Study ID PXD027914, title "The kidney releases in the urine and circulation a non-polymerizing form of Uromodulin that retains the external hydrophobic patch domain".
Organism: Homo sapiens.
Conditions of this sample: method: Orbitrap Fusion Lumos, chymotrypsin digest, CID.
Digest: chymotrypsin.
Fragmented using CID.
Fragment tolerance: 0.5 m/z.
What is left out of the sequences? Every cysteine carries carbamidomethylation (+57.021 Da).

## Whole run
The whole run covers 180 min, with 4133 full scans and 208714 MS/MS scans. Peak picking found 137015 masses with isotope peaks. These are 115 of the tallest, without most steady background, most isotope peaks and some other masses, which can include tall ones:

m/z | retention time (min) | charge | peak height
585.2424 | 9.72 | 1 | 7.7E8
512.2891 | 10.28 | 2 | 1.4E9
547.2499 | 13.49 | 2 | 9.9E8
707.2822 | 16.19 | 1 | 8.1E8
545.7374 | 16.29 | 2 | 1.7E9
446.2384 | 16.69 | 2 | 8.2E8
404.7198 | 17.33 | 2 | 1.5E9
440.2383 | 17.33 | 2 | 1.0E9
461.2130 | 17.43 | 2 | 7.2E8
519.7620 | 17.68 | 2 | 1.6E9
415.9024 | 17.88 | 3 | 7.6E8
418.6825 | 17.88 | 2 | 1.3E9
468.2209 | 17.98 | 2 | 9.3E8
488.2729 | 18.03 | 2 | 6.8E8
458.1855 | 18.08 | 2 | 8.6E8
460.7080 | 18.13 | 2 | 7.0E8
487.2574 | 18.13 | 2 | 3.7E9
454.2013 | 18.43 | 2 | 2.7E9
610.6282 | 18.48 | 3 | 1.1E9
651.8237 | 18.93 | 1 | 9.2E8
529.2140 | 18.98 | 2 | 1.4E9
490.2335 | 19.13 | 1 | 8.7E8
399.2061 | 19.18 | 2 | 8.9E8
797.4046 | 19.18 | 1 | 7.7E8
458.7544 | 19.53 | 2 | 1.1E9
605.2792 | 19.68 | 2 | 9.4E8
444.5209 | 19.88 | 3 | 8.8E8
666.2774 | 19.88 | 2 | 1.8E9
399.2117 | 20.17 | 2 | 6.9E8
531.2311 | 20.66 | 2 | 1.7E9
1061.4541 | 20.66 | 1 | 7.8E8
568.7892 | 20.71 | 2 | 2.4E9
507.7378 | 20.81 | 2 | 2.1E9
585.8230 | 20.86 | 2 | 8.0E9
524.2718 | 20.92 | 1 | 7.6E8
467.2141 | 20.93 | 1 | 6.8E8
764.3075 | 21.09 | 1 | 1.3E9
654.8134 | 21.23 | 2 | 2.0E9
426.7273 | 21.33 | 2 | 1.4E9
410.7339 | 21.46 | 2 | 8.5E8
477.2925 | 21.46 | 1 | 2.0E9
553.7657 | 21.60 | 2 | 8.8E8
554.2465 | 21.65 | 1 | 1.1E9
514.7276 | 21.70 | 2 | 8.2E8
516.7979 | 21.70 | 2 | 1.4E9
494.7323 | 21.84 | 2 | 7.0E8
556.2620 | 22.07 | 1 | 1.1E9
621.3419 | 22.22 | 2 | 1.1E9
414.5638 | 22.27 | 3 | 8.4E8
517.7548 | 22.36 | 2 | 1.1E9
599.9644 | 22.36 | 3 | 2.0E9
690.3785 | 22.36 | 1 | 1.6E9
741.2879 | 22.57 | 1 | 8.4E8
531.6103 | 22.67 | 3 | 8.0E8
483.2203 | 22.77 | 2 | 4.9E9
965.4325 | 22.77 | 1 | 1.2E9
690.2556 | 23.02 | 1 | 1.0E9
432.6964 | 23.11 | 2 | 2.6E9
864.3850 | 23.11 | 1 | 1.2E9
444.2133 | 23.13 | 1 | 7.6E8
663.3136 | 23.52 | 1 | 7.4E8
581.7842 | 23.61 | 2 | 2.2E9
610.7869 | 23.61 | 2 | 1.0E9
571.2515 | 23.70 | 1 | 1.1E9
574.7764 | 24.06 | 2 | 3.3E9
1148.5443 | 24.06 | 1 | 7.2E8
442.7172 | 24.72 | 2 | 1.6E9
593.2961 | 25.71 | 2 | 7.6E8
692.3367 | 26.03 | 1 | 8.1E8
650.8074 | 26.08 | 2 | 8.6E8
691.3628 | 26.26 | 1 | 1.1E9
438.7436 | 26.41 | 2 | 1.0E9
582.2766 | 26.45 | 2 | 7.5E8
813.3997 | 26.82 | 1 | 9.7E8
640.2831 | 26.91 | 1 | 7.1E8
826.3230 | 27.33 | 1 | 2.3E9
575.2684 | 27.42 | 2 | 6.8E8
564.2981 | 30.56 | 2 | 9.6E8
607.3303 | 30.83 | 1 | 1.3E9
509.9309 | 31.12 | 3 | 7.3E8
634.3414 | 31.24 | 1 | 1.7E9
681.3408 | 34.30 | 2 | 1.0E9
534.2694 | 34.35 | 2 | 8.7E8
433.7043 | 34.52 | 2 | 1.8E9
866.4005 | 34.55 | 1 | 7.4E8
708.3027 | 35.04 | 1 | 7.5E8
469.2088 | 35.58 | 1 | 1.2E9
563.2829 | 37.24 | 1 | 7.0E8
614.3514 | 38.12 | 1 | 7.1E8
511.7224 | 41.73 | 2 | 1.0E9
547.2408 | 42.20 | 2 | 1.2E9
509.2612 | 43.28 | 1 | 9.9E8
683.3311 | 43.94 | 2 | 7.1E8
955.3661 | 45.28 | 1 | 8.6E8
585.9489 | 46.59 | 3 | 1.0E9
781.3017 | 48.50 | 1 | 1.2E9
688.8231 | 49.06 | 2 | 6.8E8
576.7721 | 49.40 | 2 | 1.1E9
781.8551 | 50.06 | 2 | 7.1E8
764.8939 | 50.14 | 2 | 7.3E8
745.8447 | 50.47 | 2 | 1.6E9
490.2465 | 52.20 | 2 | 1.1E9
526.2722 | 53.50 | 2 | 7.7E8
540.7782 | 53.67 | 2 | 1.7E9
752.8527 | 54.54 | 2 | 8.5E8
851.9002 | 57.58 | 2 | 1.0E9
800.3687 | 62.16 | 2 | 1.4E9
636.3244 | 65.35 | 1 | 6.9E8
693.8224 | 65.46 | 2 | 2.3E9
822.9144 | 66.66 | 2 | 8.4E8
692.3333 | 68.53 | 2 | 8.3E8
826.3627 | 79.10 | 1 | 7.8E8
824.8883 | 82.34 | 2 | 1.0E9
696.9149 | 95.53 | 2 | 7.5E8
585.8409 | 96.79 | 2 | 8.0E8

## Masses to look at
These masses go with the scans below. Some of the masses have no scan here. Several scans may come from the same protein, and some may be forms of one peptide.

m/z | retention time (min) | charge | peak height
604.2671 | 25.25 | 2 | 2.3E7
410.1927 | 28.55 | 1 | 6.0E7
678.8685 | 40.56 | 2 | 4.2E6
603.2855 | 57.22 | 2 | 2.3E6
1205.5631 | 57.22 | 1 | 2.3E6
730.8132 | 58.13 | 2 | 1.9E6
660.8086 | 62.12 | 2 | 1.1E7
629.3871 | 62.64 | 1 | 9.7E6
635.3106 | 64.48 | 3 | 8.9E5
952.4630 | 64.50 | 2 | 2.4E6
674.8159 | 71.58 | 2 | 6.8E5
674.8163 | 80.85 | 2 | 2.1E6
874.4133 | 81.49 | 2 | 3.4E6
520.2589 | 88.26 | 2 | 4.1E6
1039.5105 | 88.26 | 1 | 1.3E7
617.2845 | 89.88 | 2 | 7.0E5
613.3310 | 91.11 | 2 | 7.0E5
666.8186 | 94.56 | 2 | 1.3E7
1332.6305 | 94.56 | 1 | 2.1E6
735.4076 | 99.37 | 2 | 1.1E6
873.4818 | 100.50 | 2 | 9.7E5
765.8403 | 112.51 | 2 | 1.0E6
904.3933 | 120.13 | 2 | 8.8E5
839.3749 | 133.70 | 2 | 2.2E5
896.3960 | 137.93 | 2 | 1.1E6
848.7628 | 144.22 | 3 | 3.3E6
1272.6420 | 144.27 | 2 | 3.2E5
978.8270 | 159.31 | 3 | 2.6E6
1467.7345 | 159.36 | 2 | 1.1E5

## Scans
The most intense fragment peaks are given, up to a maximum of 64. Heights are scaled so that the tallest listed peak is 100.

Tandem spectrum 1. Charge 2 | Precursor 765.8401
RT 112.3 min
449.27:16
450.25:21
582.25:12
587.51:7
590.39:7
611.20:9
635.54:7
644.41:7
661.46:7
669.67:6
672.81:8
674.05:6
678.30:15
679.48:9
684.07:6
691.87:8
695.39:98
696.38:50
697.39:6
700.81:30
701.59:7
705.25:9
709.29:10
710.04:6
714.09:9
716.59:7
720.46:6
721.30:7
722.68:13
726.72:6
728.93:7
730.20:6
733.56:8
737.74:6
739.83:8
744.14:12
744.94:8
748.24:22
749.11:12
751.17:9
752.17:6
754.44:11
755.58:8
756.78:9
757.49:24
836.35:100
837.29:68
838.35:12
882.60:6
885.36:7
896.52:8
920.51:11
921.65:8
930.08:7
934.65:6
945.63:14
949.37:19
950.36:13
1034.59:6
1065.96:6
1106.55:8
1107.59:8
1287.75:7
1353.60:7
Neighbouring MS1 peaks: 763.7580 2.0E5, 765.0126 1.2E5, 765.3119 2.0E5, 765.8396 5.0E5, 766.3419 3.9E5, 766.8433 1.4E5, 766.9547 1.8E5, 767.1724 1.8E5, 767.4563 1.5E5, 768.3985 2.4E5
Putative peptide: NIPEQLPQWDMC (strong)
Source protein: Lysosomal protective protein (CTSA, P10619)
Ions assigned: 582.25 b5, 611.20 y4, 678.30 b6-NH3, 695.39 b6, 696.38 b6 isotope, 721.30 y5-H2O, 756.78 p-H2O++, 836.35 y6, 837.29 y6 isotope, 920.51 b8, 921.65 b8 isotope, 949.37 y7, 950.36 y7 isotope, 1106.55 b9

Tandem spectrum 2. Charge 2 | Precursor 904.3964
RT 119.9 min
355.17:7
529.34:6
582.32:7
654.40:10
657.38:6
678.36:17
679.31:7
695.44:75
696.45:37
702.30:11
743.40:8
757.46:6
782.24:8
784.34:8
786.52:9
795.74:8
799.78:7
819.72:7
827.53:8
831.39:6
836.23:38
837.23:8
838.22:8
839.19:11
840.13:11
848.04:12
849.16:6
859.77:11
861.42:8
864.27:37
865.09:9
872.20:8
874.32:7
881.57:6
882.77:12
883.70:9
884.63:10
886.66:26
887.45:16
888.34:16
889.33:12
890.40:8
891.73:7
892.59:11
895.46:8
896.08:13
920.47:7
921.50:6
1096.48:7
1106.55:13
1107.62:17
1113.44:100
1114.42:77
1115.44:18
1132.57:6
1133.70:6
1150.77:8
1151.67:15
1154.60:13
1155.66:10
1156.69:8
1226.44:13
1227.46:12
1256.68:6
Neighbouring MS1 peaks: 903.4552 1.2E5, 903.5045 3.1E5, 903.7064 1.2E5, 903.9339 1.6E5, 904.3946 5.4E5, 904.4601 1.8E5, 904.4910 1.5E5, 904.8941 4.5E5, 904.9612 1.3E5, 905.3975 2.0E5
Compared with scan 1, this peptide measures about 277.11 Da heavier. Recurring here: scan 1's b5, b6, b8 and b9. Shifted by that mass: scan 1's y4 to 888.34 (y6 here), y6 to 1113.44 (y8 here), y7 to 1226.44 (y9 here).
Putative peptide: NIPEQLPQWDM(+15.99)CNF (strong)
Source protein: Lysosomal protective protein (CTSA, P10619)
Ions assigned: 582.32 b5, 678.36 b6-NH3, 679.31 b6-NH3 isotope, 695.44 b6, 696.45 b6 isotope, 702.30 y5, 888.34 y6, 895.46 p-H2O++, 920.47 b8, 1096.48 y8-NH3, 1106.55 b9, 1113.44 y8, 1114.42 y8 isotope, 1226.44 y9, 1227.46 y9 isotope

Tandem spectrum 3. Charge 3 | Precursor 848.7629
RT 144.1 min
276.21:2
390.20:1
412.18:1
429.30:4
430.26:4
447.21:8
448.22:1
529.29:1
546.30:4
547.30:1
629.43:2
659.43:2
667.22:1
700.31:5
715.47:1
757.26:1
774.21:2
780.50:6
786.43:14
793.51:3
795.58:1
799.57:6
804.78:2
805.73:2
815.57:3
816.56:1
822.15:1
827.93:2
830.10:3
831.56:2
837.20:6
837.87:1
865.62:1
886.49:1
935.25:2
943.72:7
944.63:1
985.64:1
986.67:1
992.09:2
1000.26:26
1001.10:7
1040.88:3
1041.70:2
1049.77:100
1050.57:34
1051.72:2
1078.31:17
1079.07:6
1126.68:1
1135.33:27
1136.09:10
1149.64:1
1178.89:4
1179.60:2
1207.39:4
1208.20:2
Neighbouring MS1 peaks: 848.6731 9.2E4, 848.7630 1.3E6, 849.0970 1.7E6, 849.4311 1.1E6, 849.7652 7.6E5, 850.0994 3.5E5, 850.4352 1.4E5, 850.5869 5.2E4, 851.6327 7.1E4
Putative peptide: DNKDLECVTNLQEVARIVGNSGL (very strong)
Source protein: Lysosomal protective protein (CTSA, P10619)
Ions assigned: 447.21 y5, 448.22 y5 isotope, 546.30 y6, 547.30 y6 isotope, 780.50 b13++, 815.57 y8, 816.56 y8 isotope, 830.10 b14++, 943.72 b16++, 1000.26 b17++, 1049.77 b18++, 1078.31 b19++, 1135.33 b20++, 1178.89 b21++, 1207.39 b22++

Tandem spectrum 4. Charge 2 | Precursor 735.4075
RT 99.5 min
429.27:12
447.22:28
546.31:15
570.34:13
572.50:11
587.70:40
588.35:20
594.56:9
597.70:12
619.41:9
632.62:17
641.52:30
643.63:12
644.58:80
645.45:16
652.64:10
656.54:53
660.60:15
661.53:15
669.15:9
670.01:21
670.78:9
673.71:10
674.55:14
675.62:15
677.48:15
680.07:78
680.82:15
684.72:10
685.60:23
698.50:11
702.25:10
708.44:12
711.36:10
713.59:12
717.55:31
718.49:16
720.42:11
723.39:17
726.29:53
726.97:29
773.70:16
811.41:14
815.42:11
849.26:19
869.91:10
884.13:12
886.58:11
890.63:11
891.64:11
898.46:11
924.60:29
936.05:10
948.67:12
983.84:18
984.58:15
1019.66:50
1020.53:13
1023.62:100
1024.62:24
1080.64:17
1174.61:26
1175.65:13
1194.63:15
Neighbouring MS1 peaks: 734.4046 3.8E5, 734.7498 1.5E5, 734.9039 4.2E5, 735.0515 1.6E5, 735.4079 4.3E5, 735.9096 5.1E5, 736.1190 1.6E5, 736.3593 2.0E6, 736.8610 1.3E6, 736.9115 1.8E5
Relative to scan 3, the neutral mass is about 1074.47 Da lighter. Recurring here: that scan's y5, y6 and y8. Shifted by that mass, divided by the ion's charge: scan 3's b21++ to 641.52 (b12++ here).
Putative peptide: NLQEVARIVGNSGL (very strong)
Source protein: Lysosomal protective protein (CTSA, P10619)
Ions assigned: 429.27 y5-H2O, 447.22 y5, 546.31 y6, 641.52 b12++, 726.29 p-H2O++, 811.41 b7, 815.42 y8, 886.58 y9, 924.60 b8, 1023.62 b9, 1024.62 b9 isotope, 1080.64 b10, 1194.63 b11

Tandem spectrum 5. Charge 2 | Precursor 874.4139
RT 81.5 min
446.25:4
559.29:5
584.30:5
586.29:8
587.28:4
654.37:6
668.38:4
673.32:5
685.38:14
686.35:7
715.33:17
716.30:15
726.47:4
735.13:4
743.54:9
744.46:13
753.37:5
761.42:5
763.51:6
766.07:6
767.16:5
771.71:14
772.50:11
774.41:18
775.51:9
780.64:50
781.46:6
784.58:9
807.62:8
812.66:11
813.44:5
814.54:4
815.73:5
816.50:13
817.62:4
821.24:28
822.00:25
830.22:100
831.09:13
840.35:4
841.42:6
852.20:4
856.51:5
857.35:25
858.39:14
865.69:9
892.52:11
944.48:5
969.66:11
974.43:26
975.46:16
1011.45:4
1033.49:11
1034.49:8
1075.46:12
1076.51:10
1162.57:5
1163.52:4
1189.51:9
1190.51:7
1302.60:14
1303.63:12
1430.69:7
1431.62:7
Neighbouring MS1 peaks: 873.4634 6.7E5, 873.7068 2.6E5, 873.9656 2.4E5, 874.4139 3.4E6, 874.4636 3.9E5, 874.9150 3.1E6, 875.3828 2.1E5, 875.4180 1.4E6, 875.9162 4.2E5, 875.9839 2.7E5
Putative peptide: DNKDLECVTNLQEVA (very strong)
Source protein: Lysosomal protective protein (CTSA, P10619)
Ions assigned: 446.25 y4, 559.29 y5, 586.29 b5, 673.32 y6, 715.33 b6, 774.41 y7, 775.51 y7 isotope, 780.64 b13++, 830.22 b14++, 856.51 y8-NH3, 857.35 b7-H2O, 858.39 b7-H2O isotope, 865.69 p-H2O++, 974.43 b8, 975.46 b8 isotope, 1033.49 y9, 1034.49 y9 isotope, 1075.46 b9, 1076.51 b9 isotope, 1162.57 y10, 1163.52 y10 isotope, 1189.51 b10, 1190.51 b10 isotope, 1302.60 b11, 1303.63 b11 isotope, 1430.69 b12, 1431.62 b12 isotope

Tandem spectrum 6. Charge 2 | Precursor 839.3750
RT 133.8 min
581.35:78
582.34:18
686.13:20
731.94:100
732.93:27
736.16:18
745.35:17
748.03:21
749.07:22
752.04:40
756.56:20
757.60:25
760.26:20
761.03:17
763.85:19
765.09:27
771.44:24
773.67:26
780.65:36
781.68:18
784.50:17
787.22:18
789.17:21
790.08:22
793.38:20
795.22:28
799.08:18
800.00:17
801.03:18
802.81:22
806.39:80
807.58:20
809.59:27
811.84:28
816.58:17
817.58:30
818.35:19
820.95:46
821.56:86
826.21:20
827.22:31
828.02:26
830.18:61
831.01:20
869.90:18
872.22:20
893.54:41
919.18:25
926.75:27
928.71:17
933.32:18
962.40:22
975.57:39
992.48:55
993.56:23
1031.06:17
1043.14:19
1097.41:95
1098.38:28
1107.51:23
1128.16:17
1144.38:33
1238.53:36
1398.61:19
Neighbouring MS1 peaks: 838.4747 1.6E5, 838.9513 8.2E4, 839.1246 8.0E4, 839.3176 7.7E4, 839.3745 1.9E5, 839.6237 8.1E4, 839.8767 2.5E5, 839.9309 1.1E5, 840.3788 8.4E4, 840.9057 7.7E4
Putative peptide: IPEQLPQWDMCNF (very strong)
Source protein: Lysosomal protective protein (CTSA, P10619)
Ions assigned: 581.35 b5, 582.34 b5 isotope, 686.13 y5, 806.39 b7, 807.58 b7 isotope, 830.18 p-H2O++, 872.22 y6, 992.48 b8, 993.56 b8 isotope, 1097.41 y8, 1098.38 y8 isotope, 1107.51 b9, 1238.53 b10, 1398.61 b11

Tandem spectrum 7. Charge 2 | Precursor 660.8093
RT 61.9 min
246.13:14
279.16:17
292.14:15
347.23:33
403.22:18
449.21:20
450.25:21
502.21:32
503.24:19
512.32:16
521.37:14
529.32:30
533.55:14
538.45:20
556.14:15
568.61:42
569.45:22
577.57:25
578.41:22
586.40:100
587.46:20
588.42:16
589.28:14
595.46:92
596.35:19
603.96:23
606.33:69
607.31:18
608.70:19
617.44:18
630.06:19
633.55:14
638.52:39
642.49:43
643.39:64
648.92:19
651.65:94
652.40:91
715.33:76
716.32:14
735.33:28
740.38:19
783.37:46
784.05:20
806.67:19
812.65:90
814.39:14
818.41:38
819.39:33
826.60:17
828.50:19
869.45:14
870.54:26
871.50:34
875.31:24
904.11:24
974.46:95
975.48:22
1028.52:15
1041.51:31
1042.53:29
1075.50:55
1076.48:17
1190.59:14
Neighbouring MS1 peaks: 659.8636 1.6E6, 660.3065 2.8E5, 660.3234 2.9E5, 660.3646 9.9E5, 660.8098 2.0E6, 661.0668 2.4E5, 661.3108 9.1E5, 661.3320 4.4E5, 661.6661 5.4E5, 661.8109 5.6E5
Compared with scan 5, this peptide measures about 427.21 Da lighter. Recurring here: that scan's b5, b6, b8 and b9. Moved by the same mass: scan 5's b11 to 875.31 (b7 here), y6 to 246.13 (y2 here), y7 to 347.23 (y3 here), y9 to 606.33 (y5 here), y10 to 735.33 (y6 here).
Putative peptide: DNKDLECVTNL (very strong)
Source protein: Lysosomal protective protein (CTSA, P10619)
Ions assigned: 246.13 y2, 347.23 y3, 538.45 b9++, 586.40 b5, 587.46 b5 isotope, 595.46 b10++, 606.33 y5, 607.31 y5 isotope, 651.65 p-H2O++, 715.33 b6, 716.32 b6 isotope, 735.33 y6, 875.31 b7, 974.46 b8, 975.48 b8 isotope, 1075.50 b9, 1076.48 b9 isotope

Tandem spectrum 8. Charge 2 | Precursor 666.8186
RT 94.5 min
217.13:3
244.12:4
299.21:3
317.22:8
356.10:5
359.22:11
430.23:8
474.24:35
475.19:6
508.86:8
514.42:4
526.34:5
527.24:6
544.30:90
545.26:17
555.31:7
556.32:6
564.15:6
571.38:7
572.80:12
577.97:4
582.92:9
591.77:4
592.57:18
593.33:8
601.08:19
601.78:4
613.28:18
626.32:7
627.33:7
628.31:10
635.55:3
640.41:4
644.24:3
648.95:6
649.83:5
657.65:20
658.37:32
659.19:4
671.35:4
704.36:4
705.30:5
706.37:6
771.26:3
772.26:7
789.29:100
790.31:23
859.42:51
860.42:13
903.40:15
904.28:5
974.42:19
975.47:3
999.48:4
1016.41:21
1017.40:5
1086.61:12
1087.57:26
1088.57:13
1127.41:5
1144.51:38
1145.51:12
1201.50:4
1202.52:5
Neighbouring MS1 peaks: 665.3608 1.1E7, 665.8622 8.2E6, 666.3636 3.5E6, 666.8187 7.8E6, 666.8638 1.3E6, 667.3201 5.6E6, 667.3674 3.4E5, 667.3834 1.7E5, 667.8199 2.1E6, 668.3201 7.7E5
Putative peptide: VMQDPSMNLQGL (very strong)
Source protein: Lysosomal protective protein (CTSA, P10619)
Ions assigned: 299.21 y3-H2O, 317.22 y3, 359.22 b3, 430.23 y4, 474.24 b4, 475.19 b4 isotope, 526.34 y5-H2O, 527.24 y5-NH3, 544.30 y5, 545.26 y5 isotope, 571.38 b5, 640.41 b6-H2O, 657.65 p-H2O++, 771.26 b7-H2O, 772.26 b7-NH3, 789.29 b7, 790.31 b7 isotope, 859.42 y8, 860.42 y8 isotope, 903.40 b8, 904.28 b8 isotope, 974.42 y9, 975.47 y9 isotope, 999.48 b9-NH3, 1016.41 b9, 1017.40 b9 isotope, 1127.41 b10-NH3, 1144.51 b10, 1145.51 b10 isotope, 1201.50 b11

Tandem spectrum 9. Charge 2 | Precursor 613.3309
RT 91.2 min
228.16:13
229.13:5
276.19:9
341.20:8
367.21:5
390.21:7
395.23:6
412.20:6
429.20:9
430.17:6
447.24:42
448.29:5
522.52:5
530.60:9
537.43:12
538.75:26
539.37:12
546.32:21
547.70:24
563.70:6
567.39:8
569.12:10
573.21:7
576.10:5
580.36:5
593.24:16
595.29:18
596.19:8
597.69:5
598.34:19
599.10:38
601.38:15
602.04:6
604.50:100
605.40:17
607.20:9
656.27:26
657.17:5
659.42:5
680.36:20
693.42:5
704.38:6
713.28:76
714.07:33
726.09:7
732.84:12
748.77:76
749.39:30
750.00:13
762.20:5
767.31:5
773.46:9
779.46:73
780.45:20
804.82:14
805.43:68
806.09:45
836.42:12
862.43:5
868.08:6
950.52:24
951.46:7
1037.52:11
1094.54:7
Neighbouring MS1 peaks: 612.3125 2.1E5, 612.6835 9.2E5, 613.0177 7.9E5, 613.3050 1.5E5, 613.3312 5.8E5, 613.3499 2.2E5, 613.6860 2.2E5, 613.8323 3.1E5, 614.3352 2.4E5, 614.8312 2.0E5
Relative to scan 4, this peptide measures about 244.15 Da lighter. The peaks in common include scan 4's y5 and y6. Moved by the same mass: that scan's b7 to 567.39 (b5 here), b8 to 680.36 (b6 here), b9 to 779.46 (b7 here), b10 to 836.42 (b8 here), b11 to 950.52 (b9 here).
Putative peptide: (-17.03)-QEVARIVGNSGL (very strong)
Source protein: Lysosomal protective protein (CTSA, P10619)
Ions assigned: 276.19 y3, 390.21 y4, 429.20 y5-H2O, 447.24 y5, 448.29 y5 isotope, 546.32 y6, 567.39 b5, 604.50 p-H2O++, 659.42 y7, 680.36 b6, 779.46 b7, 780.45 b7 isotope, 836.42 b8, 950.52 b9, 951.46 b9 isotope, 1037.52 b10, 1094.54 b11

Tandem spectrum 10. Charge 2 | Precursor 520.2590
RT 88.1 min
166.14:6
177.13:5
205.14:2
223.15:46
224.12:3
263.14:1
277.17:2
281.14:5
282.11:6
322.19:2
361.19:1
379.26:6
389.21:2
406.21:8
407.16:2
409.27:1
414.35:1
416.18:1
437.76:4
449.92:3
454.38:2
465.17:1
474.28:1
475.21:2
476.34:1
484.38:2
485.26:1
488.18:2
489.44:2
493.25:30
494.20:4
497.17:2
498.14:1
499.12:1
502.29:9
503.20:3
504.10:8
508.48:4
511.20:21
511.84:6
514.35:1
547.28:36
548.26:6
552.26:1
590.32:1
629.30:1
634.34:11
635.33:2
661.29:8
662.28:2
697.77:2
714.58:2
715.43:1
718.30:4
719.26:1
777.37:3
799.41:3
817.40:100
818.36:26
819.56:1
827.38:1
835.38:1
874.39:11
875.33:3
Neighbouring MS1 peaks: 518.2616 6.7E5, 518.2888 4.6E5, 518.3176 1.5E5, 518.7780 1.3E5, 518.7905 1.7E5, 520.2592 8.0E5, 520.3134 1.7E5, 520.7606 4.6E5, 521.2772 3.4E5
Putative peptide: YLESPAGVGF (very strong)
Source protein: Lysosomal protective protein (CTSA, P10619)
Ions assigned: 166.14 y1, 205.14 y2-H2O, 223.15 y2, 277.17 b2, 322.19 y3, 379.26 y4, 389.21 b3-NH3, 406.21 b3, 407.16 b3 isotope, 475.21 b4-H2O, 493.25 b4, 494.20 b4 isotope, 511.20 p-H2O++, 547.28 y6, 548.26 y6 isotope, 634.34 y7, 635.33 y7 isotope, 661.29 b6, 662.28 b6 isotope, 718.30 b7, 719.26 b7 isotope, 799.41 b8-H2O, 817.40 b8, 818.36 b8 isotope, 874.39 b9, 875.33 b9 isotope

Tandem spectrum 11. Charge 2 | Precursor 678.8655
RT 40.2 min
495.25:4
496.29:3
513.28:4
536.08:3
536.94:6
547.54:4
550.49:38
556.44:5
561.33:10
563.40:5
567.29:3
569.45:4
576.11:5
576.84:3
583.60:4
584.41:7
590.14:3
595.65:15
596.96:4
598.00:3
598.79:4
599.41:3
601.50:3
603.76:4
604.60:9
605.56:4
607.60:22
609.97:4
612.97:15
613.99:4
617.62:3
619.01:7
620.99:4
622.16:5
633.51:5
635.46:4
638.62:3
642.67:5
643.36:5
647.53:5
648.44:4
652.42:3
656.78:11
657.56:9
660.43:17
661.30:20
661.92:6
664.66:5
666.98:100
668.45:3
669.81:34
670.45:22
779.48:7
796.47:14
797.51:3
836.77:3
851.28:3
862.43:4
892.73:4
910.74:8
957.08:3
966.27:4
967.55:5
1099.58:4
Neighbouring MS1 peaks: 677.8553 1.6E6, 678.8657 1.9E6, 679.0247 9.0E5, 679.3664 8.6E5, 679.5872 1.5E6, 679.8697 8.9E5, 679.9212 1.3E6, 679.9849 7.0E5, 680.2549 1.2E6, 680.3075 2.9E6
Putative peptide: QEVARIVGNSGLN (very strong)
Source protein: Lysosomal protective protein (CTSA, P10619)
Ions assigned: 550.49 y11++, 561.33 y6, 567.29 b5-NH3, 584.41 b5, 612.97 b12++, 643.36 y7-NH3, 660.43 y7, 669.81 p-H2O++, 779.48 b7-NH3, 796.47 b7, 797.51 b7 isotope, 967.55 b9, 1099.58 y11

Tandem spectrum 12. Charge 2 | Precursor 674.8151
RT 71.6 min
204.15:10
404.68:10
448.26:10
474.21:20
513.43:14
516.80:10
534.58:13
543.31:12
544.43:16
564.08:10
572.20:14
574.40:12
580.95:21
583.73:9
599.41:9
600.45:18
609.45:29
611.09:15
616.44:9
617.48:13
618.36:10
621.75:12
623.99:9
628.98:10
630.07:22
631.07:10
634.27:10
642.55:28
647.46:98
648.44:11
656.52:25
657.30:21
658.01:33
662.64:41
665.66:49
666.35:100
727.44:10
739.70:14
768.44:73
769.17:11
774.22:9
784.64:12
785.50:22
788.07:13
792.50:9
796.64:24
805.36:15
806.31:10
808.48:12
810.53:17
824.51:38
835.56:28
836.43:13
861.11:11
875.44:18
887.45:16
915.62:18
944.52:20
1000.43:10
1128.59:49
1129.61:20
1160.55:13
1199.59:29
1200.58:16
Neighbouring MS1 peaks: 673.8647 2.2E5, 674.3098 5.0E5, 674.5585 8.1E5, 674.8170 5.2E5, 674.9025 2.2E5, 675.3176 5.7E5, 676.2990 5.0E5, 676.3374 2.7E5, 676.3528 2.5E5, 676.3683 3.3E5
Compared with scan 8, the neutral mass is about 15.99 Da heavier. Recurring here: scan 8's b4 and y5. Moved by the same mass: scan 8's b7 to 805.36, b10 to 1160.55, y8 to 875.44.
Putative peptide: VMQDPSM(+15.99)NLQGL (weak)
Source protein: Lysosomal protective protein (CTSA, P10619), if the peptide is right
Ions assigned: 474.21 b4, 543.31 a5, 544.43 y5, 658.01 b6, 665.66 p-H2O++, 805.36 b7, 806.31 b7 isotope, 875.44 y8, 1160.55 b10, 1199.59 b11-H2O, 1200.58 b11-H2O isotope

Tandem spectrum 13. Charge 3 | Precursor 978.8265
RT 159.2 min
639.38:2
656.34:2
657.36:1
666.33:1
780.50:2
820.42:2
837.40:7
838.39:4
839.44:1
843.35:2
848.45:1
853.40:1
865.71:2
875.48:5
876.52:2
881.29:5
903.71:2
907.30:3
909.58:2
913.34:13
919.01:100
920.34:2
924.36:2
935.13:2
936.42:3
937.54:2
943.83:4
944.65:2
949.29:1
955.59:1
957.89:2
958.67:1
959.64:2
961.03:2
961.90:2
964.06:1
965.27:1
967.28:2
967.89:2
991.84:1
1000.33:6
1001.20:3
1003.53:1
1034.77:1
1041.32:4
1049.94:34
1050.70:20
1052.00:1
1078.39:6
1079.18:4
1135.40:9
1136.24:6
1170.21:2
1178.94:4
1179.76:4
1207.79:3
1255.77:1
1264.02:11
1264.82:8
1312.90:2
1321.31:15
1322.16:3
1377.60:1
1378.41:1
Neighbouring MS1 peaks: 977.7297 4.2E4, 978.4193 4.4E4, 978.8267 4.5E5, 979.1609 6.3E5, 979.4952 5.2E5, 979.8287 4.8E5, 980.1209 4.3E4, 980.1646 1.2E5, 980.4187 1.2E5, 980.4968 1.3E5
Compared with scan 3, this peptide measures about 390.19 Da heavier. The peaks in common include scan 3's b16++, b17++, b18++, b19++, b20++ and b21++. Moved by the same mass: that scan's y5 to 837.40 (y8 here), y6 to 936.42 (y9 here).
Putative peptide: DNKDLECVTNLQEVARIVGNSGLNIY (strong)
Source protein: Lysosomal protective protein (CTSA, P10619)
Ions assigned: 837.40 y8, 838.39 y8 isotope, 875.48 b7, 876.52 b7 isotope, 936.42 y9, 943.83 b16++, 1000.33 b17++, 1049.94 b18++, 1078.39 b19++, 1135.40 b20++, 1178.94 b21++, 1264.02 b23++

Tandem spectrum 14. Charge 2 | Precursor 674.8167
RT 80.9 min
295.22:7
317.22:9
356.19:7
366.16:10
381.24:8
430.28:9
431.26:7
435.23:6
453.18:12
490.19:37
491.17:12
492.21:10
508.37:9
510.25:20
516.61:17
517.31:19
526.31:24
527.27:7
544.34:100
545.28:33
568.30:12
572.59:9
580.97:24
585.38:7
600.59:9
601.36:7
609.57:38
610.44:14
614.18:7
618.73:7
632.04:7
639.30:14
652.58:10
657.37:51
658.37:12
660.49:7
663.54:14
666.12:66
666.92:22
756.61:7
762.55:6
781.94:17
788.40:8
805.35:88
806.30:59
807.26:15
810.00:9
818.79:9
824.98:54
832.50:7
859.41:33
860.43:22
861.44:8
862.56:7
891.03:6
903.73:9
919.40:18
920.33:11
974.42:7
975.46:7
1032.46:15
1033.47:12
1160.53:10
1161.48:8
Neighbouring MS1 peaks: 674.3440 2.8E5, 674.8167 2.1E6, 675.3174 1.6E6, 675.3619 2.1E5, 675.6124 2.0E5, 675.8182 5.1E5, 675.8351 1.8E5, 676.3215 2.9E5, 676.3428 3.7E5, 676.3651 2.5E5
Compared with scan 8, this peptide measures about 16.00 Da heavier. The peaks in common include scan 8's y3, y4, y5, y8 and y9. Moved by the same mass: scan 8's b4 to 490.19, b7 to 805.35, b8 to 919.40, b9 to 1032.46, b10 to 1160.53.
Putative peptide: VM(+15.99)QDPSMNLQGL (very strong)
Source protein: Lysosomal protective protein (CTSA, P10619)
Ions assigned: 317.22 y3, 430.28 y4, 490.19 b4, 491.17 b4 isotope, 526.31 y5-H2O, 544.34 y5, 545.28 y5 isotope, 666.12 p-H2O++, 788.40 b7-NH3, 805.35 b7, 806.30 b7 isotope, 859.41 y8, 860.43 y8 isotope, 919.40 b8, 920.33 b8 isotope, 974.42 y9, 1032.46 b9, 1160.53 b10, 1161.48 b10 isotope

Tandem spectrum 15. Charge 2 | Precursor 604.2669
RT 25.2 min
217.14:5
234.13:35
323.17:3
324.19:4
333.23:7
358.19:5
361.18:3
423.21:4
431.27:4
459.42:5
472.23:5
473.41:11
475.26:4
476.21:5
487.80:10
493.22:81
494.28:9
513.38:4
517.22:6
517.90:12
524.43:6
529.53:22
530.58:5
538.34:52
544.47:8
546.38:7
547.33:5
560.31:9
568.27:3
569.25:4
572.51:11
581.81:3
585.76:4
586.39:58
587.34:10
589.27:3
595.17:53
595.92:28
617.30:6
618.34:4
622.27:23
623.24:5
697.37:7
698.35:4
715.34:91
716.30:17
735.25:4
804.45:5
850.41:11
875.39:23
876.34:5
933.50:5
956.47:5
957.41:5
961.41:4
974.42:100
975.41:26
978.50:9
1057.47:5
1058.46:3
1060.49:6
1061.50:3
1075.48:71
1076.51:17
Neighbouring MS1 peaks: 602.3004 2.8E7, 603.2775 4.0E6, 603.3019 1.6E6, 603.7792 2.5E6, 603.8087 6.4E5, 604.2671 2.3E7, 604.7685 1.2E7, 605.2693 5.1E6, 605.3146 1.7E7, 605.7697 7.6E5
Relative to scan 7, the neutral mass is about 113.08 Da lighter. Recurring here: that scan's b5, b6, b7, b8, b9 and b9++. Shifted by that mass: that scan's y3 to 234.13 (y2 here), y5 to 493.22 (y4 here), y6 to 622.27 (y5 here).
Putative peptide: DNKDLECVTN (very strong)
Source protein: Lysosomal protective protein (CTSA, P10619)
Ions assigned: 217.14 y2-NH3, 234.13 y2, 333.23 y3, 358.19 b3, 473.41 b4, 475.26 y4-H2O, 476.21 y4-NH3, 487.80 b8++, 493.22 y4, 494.28 y4 isotope, 538.34 b9++, 568.27 b5-H2O, 569.25 b5-NH3, 586.39 b5, 587.34 b5 isotope, 595.17 p-H2O++, 622.27 y5, 623.24 y5 isotope, 697.37 b6-H2O, 715.34 b6, 716.30 b6 isotope, 850.41 y7, 875.39 b7, 876.34 b7 isotope, 956.47 b8-H2O, 961.41 y8-NH3, 974.42 b8, 975.41 b8 isotope, 978.50 y8, 1057.47 b9-H2O, 1075.48 b9, 1076.51 b9 isotope

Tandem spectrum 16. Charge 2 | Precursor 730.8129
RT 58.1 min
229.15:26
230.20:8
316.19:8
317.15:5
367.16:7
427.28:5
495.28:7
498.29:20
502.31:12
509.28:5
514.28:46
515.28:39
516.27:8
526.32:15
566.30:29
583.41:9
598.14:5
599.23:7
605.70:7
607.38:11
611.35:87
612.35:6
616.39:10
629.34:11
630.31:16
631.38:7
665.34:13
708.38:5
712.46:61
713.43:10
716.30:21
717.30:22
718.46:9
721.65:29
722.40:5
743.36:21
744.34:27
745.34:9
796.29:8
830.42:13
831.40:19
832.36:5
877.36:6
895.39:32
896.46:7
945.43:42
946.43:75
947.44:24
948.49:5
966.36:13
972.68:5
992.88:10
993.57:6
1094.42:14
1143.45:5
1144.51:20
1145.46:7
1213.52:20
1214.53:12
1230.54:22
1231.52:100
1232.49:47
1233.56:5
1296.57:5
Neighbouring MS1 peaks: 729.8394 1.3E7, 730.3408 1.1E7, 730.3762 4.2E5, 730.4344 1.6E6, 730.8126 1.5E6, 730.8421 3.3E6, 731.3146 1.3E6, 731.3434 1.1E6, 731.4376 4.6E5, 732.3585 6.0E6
Putative peptide: none found

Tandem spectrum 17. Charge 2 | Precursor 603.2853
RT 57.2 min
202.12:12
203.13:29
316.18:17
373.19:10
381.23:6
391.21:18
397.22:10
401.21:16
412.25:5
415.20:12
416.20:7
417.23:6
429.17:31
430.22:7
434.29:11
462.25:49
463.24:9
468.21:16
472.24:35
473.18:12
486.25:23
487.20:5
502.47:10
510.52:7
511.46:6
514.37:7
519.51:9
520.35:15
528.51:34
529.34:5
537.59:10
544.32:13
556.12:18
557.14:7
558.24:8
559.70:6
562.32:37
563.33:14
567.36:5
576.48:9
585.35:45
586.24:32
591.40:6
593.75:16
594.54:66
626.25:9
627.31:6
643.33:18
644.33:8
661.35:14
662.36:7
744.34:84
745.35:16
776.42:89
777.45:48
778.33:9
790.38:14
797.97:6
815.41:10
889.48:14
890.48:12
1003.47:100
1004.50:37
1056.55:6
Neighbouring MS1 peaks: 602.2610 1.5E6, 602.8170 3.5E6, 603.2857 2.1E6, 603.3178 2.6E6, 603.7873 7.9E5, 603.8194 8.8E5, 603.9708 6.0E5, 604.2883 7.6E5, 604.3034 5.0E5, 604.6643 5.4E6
Putative peptide: NLYAPCAGGVPS (very strong)
Source protein: Lysosomal protective protein (CTSA, P10619)
Ions assigned: 203.13 y2, 373.19 b3-H2O, 391.21 b3, 416.20 y5, 434.29 a4, 462.25 b4, 463.24 b4 isotope, 594.54 p-H2O++, 744.34 y8, 745.35 y8 isotope, 790.38 b7, 815.41 y9, 1003.47 b10, 1004.50 b10 isotope

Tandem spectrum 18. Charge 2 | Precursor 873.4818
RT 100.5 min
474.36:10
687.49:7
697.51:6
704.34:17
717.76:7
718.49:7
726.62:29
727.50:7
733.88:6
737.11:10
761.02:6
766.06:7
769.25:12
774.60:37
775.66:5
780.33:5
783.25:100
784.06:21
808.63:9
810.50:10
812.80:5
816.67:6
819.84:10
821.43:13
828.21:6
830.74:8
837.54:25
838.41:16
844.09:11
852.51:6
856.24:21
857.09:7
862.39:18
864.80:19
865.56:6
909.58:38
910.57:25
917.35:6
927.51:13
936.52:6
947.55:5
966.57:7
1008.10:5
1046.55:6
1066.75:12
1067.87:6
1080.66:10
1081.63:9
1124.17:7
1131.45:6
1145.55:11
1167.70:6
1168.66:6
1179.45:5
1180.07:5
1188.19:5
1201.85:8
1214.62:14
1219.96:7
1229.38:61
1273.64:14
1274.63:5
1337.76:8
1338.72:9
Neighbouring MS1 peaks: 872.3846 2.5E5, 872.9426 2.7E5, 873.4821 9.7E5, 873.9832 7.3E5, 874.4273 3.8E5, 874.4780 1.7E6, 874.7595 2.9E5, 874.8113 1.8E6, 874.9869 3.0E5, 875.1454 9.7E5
Putative peptide: LQEVARIVGNSGLNIY (very strong)
Source protein: Lysosomal protective protein (CTSA, P10619)
Ions assigned: 697.51 b6, 726.62 b14++, 780.33 y7, 783.25 b15++, 810.50 b7, 837.54 y8, 838.41 y8 isotope, 864.80 p-H2O++, 909.58 b8, 910.57 b8 isotope, 936.52 y9, 966.57 b9, 1080.66 b10, 1167.70 b11, 1168.66 b11 isotope, 1337.76 b13

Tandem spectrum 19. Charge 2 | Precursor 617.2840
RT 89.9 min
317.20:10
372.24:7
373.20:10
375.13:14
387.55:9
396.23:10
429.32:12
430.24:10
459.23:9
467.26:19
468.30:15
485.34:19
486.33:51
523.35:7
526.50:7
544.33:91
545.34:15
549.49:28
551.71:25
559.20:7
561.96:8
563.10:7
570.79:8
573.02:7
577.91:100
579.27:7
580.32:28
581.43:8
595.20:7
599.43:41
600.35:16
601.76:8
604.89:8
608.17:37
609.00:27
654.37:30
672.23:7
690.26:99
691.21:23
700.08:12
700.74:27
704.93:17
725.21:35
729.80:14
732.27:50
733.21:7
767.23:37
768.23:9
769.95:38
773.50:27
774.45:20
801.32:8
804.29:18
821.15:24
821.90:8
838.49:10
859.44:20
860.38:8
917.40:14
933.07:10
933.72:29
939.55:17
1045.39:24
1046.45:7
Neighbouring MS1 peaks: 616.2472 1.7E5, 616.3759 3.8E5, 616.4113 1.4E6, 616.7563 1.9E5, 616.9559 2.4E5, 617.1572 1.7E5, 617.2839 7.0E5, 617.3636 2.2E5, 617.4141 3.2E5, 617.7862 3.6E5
Relative to scan 8, the neutral mass is about 99.07 Da lighter. The peaks in common include scan 8's y3, y5 and y8. Moved by the same mass: that scan's b4 to 375.13 (b3 here), b7 to 690.26 (b6 here), b8 to 804.29 (b7 here), b9 to 917.40 (b8 here), b10 to 1045.39 (b9 here).
Putative peptide: MQDPSMNLQGL (very strong)
Source protein: Lysosomal protective protein (CTSA, P10619)
Ions assigned: 317.20 y3, 375.13 b3, 544.33 y5, 545.34 y5 isotope, 559.20 b5, 608.17 p-H2O++, 672.23 b6-H2O, 690.26 b6, 691.21 b6 isotope, 804.29 b7, 859.44 y8, 860.38 y8 isotope, 917.40 b8, 1045.39 b9, 1046.45 b9 isotope

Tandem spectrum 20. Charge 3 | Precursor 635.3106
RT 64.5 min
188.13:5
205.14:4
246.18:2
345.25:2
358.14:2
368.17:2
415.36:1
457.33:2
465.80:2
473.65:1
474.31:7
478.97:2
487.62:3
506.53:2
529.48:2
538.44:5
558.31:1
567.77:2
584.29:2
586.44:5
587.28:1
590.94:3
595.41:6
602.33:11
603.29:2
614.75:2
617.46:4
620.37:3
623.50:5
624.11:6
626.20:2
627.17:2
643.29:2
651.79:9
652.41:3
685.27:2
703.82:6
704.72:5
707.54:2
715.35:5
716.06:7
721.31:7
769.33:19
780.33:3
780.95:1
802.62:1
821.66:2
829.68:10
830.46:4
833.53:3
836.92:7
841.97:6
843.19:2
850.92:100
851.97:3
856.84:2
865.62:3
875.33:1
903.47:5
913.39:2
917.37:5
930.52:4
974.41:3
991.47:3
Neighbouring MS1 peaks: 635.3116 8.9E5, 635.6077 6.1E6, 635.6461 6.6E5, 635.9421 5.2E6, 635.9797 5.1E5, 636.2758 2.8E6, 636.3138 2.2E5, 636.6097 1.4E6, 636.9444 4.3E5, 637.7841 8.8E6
Relative to scan 5, the neutral mass is about 156.10 Da heavier. Shared peaks include that scan's b8 and b13++. Shifted by that mass: scan 5's y4 to 602.33 (y5 here), y7 to 930.52 (y8 here).
Putative peptide: DNKDLECVTNLQEVAR (very strong)
Source protein: Lysosomal protective protein (CTSA, P10619)
Ions assigned: 465.80 y8++, 474.31 y4, 538.44 b9++, 602.33 y5, 603.29 y5 isotope, 651.79 b11++, 780.33 b13++, 865.62 b15++, 930.52 y8, 974.41 b8

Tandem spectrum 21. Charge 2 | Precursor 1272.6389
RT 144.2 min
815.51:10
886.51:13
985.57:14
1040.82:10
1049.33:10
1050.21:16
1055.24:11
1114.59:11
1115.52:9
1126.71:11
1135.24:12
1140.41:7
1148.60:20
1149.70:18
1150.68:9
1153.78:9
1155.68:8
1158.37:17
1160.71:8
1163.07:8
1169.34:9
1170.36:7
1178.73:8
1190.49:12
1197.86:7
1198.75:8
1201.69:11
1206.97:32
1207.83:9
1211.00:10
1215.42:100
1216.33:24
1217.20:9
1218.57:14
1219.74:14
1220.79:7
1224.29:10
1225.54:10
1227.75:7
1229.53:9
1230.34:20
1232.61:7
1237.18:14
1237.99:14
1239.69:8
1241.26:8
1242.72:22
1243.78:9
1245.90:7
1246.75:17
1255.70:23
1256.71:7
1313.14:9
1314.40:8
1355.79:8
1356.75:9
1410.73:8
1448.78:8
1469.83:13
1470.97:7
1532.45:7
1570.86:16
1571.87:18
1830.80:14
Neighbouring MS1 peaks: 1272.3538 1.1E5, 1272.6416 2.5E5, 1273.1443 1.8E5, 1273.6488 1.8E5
Same neutral mass as scan 3, at another charge and at about the same time. The peaks in common include scan 3's b20++, b21++, b22++ and y8.
Putative peptide: DNKDLECVTNLQEVARIVGNSGL (very strong)
Source protein: Lysosomal protective protein (CTSA, P10619)
Ions assigned: 815.51 y8, 886.51 y9, 985.57 y10, 1114.59 y11, 1115.52 y11 isotope, 1135.24 b20++, 1158.37 y21++, 1178.73 b21++, 1206.97 b22++, 1215.42 y22++, 1242.72 y12, 1243.78 y12 isotope, 1355.79 y13, 1356.75 y13 isotope, 1469.83 y14, 1470.97 y14 isotope, 1570.86 y15, 1571.87 y15 isotope

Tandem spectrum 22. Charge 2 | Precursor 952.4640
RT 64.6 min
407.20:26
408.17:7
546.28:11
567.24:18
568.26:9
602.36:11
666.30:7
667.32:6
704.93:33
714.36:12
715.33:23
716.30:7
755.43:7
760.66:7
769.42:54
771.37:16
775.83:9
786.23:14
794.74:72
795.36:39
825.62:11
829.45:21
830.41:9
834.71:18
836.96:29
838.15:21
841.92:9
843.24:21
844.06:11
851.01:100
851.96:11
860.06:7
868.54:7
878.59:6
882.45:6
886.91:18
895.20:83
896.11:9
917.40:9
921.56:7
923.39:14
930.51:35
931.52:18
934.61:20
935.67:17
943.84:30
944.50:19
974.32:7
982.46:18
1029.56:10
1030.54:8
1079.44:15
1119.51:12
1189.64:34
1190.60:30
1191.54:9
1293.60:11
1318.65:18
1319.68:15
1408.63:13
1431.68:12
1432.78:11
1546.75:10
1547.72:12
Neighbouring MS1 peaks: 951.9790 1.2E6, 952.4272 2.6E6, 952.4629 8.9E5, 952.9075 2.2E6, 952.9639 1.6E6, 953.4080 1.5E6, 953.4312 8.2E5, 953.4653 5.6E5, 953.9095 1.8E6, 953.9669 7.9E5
Same neutral mass as scan 20, at another charge and at about the same time. Recurring here: scan 20's b8, y5 and y8.
Putative peptide: DNKDLECVTNLQEVAR (very strong)
Source protein: Lysosomal protective protein (CTSA, P10619)
Ions assigned: 602.36 y5, 715.33 b6 or y6, 829.45 y7, 830.41 y7 isotope, 895.20 y15++, 930.51 y8, 931.52 y8 isotope, 943.84 p-H2O++, 974.32 b8, 1029.56 y9, 1030.54 y9 isotope, 1189.64 y10, 1190.60 y10 isotope, 1318.65 y11, 1319.68 y11 isotope, 1431.68 y12, 1432.78 y12 isotope, 1546.75 y13

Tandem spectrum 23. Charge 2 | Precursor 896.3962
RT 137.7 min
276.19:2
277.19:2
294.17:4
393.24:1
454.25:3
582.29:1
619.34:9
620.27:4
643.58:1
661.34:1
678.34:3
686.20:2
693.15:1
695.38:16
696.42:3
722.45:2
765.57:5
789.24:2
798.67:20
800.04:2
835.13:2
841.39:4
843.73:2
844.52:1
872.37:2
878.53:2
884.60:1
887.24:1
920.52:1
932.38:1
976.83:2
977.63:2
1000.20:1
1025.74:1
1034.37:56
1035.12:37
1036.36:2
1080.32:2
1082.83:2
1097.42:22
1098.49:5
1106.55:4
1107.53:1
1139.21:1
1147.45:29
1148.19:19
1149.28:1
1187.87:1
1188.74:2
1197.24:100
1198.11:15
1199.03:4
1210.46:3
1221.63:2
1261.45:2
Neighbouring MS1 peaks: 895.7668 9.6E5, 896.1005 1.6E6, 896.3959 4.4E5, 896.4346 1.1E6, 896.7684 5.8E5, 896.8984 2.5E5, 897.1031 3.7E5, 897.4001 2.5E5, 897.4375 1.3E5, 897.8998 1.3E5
Compared with scan 2, the neutral mass is about 16.00 Da lighter. Shared peaks include that scan's b6, b8 and b9. Moved by the same mass: scan 2's y5 to 686.20, y8 to 1097.42, y9 to 1210.46.
Putative peptide: NIPEQLPQWDMCNF (strong)
Source protein: Lysosomal protective protein (CTSA, P10619)
Ions assigned: 454.25 b4, 678.34 b6-NH3, 686.20 y5, 695.38 b6, 696.42 b6 isotope, 920.52 b8, 1097.42 y8, 1098.49 y8 isotope, 1106.55 b9, 1107.53 b9 isotope, 1210.46 y9, 1221.63 b10

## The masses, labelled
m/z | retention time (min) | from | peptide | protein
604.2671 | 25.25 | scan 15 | DNKDLECVTN | CTSA
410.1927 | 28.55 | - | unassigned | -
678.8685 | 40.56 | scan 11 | QEVARIVGNSGLN | CTSA
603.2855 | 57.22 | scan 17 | NLYAPCAGGVPS | CTSA
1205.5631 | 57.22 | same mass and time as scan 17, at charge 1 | NLYAPCAGGVPS | CTSA
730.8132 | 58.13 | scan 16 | unassigned | -
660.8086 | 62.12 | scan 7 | DNKDLECVTNL | CTSA
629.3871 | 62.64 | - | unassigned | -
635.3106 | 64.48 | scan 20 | DNKDLECVTNLQEVAR | CTSA
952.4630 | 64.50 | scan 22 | DNKDLECVTNLQEVAR | CTSA
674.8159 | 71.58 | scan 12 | VMQDPSM(+15.99)NLQGL (uncertain) | CTSA, if the peptide is right
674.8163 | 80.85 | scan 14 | VM(+15.99)QDPSMNLQGL | CTSA
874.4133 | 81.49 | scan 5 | DNKDLECVTNLQEVA | CTSA
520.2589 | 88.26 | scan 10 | YLESPAGVGF | CTSA
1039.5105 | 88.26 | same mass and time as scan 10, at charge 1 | YLESPAGVGF | CTSA
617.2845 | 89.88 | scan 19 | MQDPSMNLQGL | CTSA
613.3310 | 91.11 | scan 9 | (-17.03)-QEVARIVGNSGL | CTSA
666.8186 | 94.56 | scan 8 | VMQDPSMNLQGL | CTSA
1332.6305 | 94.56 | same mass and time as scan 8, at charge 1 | VMQDPSMNLQGL | CTSA
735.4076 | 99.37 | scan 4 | NLQEVARIVGNSGL | CTSA
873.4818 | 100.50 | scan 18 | LQEVARIVGNSGLNIY | CTSA
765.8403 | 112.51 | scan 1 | NIPEQLPQWDMC | CTSA
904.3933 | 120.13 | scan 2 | NIPEQLPQWDM(+15.99)CNF | CTSA
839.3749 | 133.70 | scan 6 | IPEQLPQWDMCNF | CTSA
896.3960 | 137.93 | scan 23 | NIPEQLPQWDMCNF | CTSA
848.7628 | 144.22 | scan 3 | DNKDLECVTNLQEVARIVGNSGL | CTSA
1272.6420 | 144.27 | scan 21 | DNKDLECVTNLQEVARIVGNSGL | CTSA
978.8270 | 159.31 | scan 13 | DNKDLECVTNLQEVARIVGNSGLNIY | CTSA
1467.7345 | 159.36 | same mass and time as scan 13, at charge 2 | DNKDLECVTNLQEVARIVGNSGLNIY | CTSA

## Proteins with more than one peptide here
- Scans 1, 2, 3, 4, 5, 6, 7, 8, 9, 10, 11, 13, 14, 15, 17, 18, 19, 20, 21, 22 and 23: 17 peptides of Lysosomal protective protein (CTSA, P10619). These scans cover residues 125-134, 191-202, 250-287 and 351-364 of its 480 residues. Scan 12 may belong here too.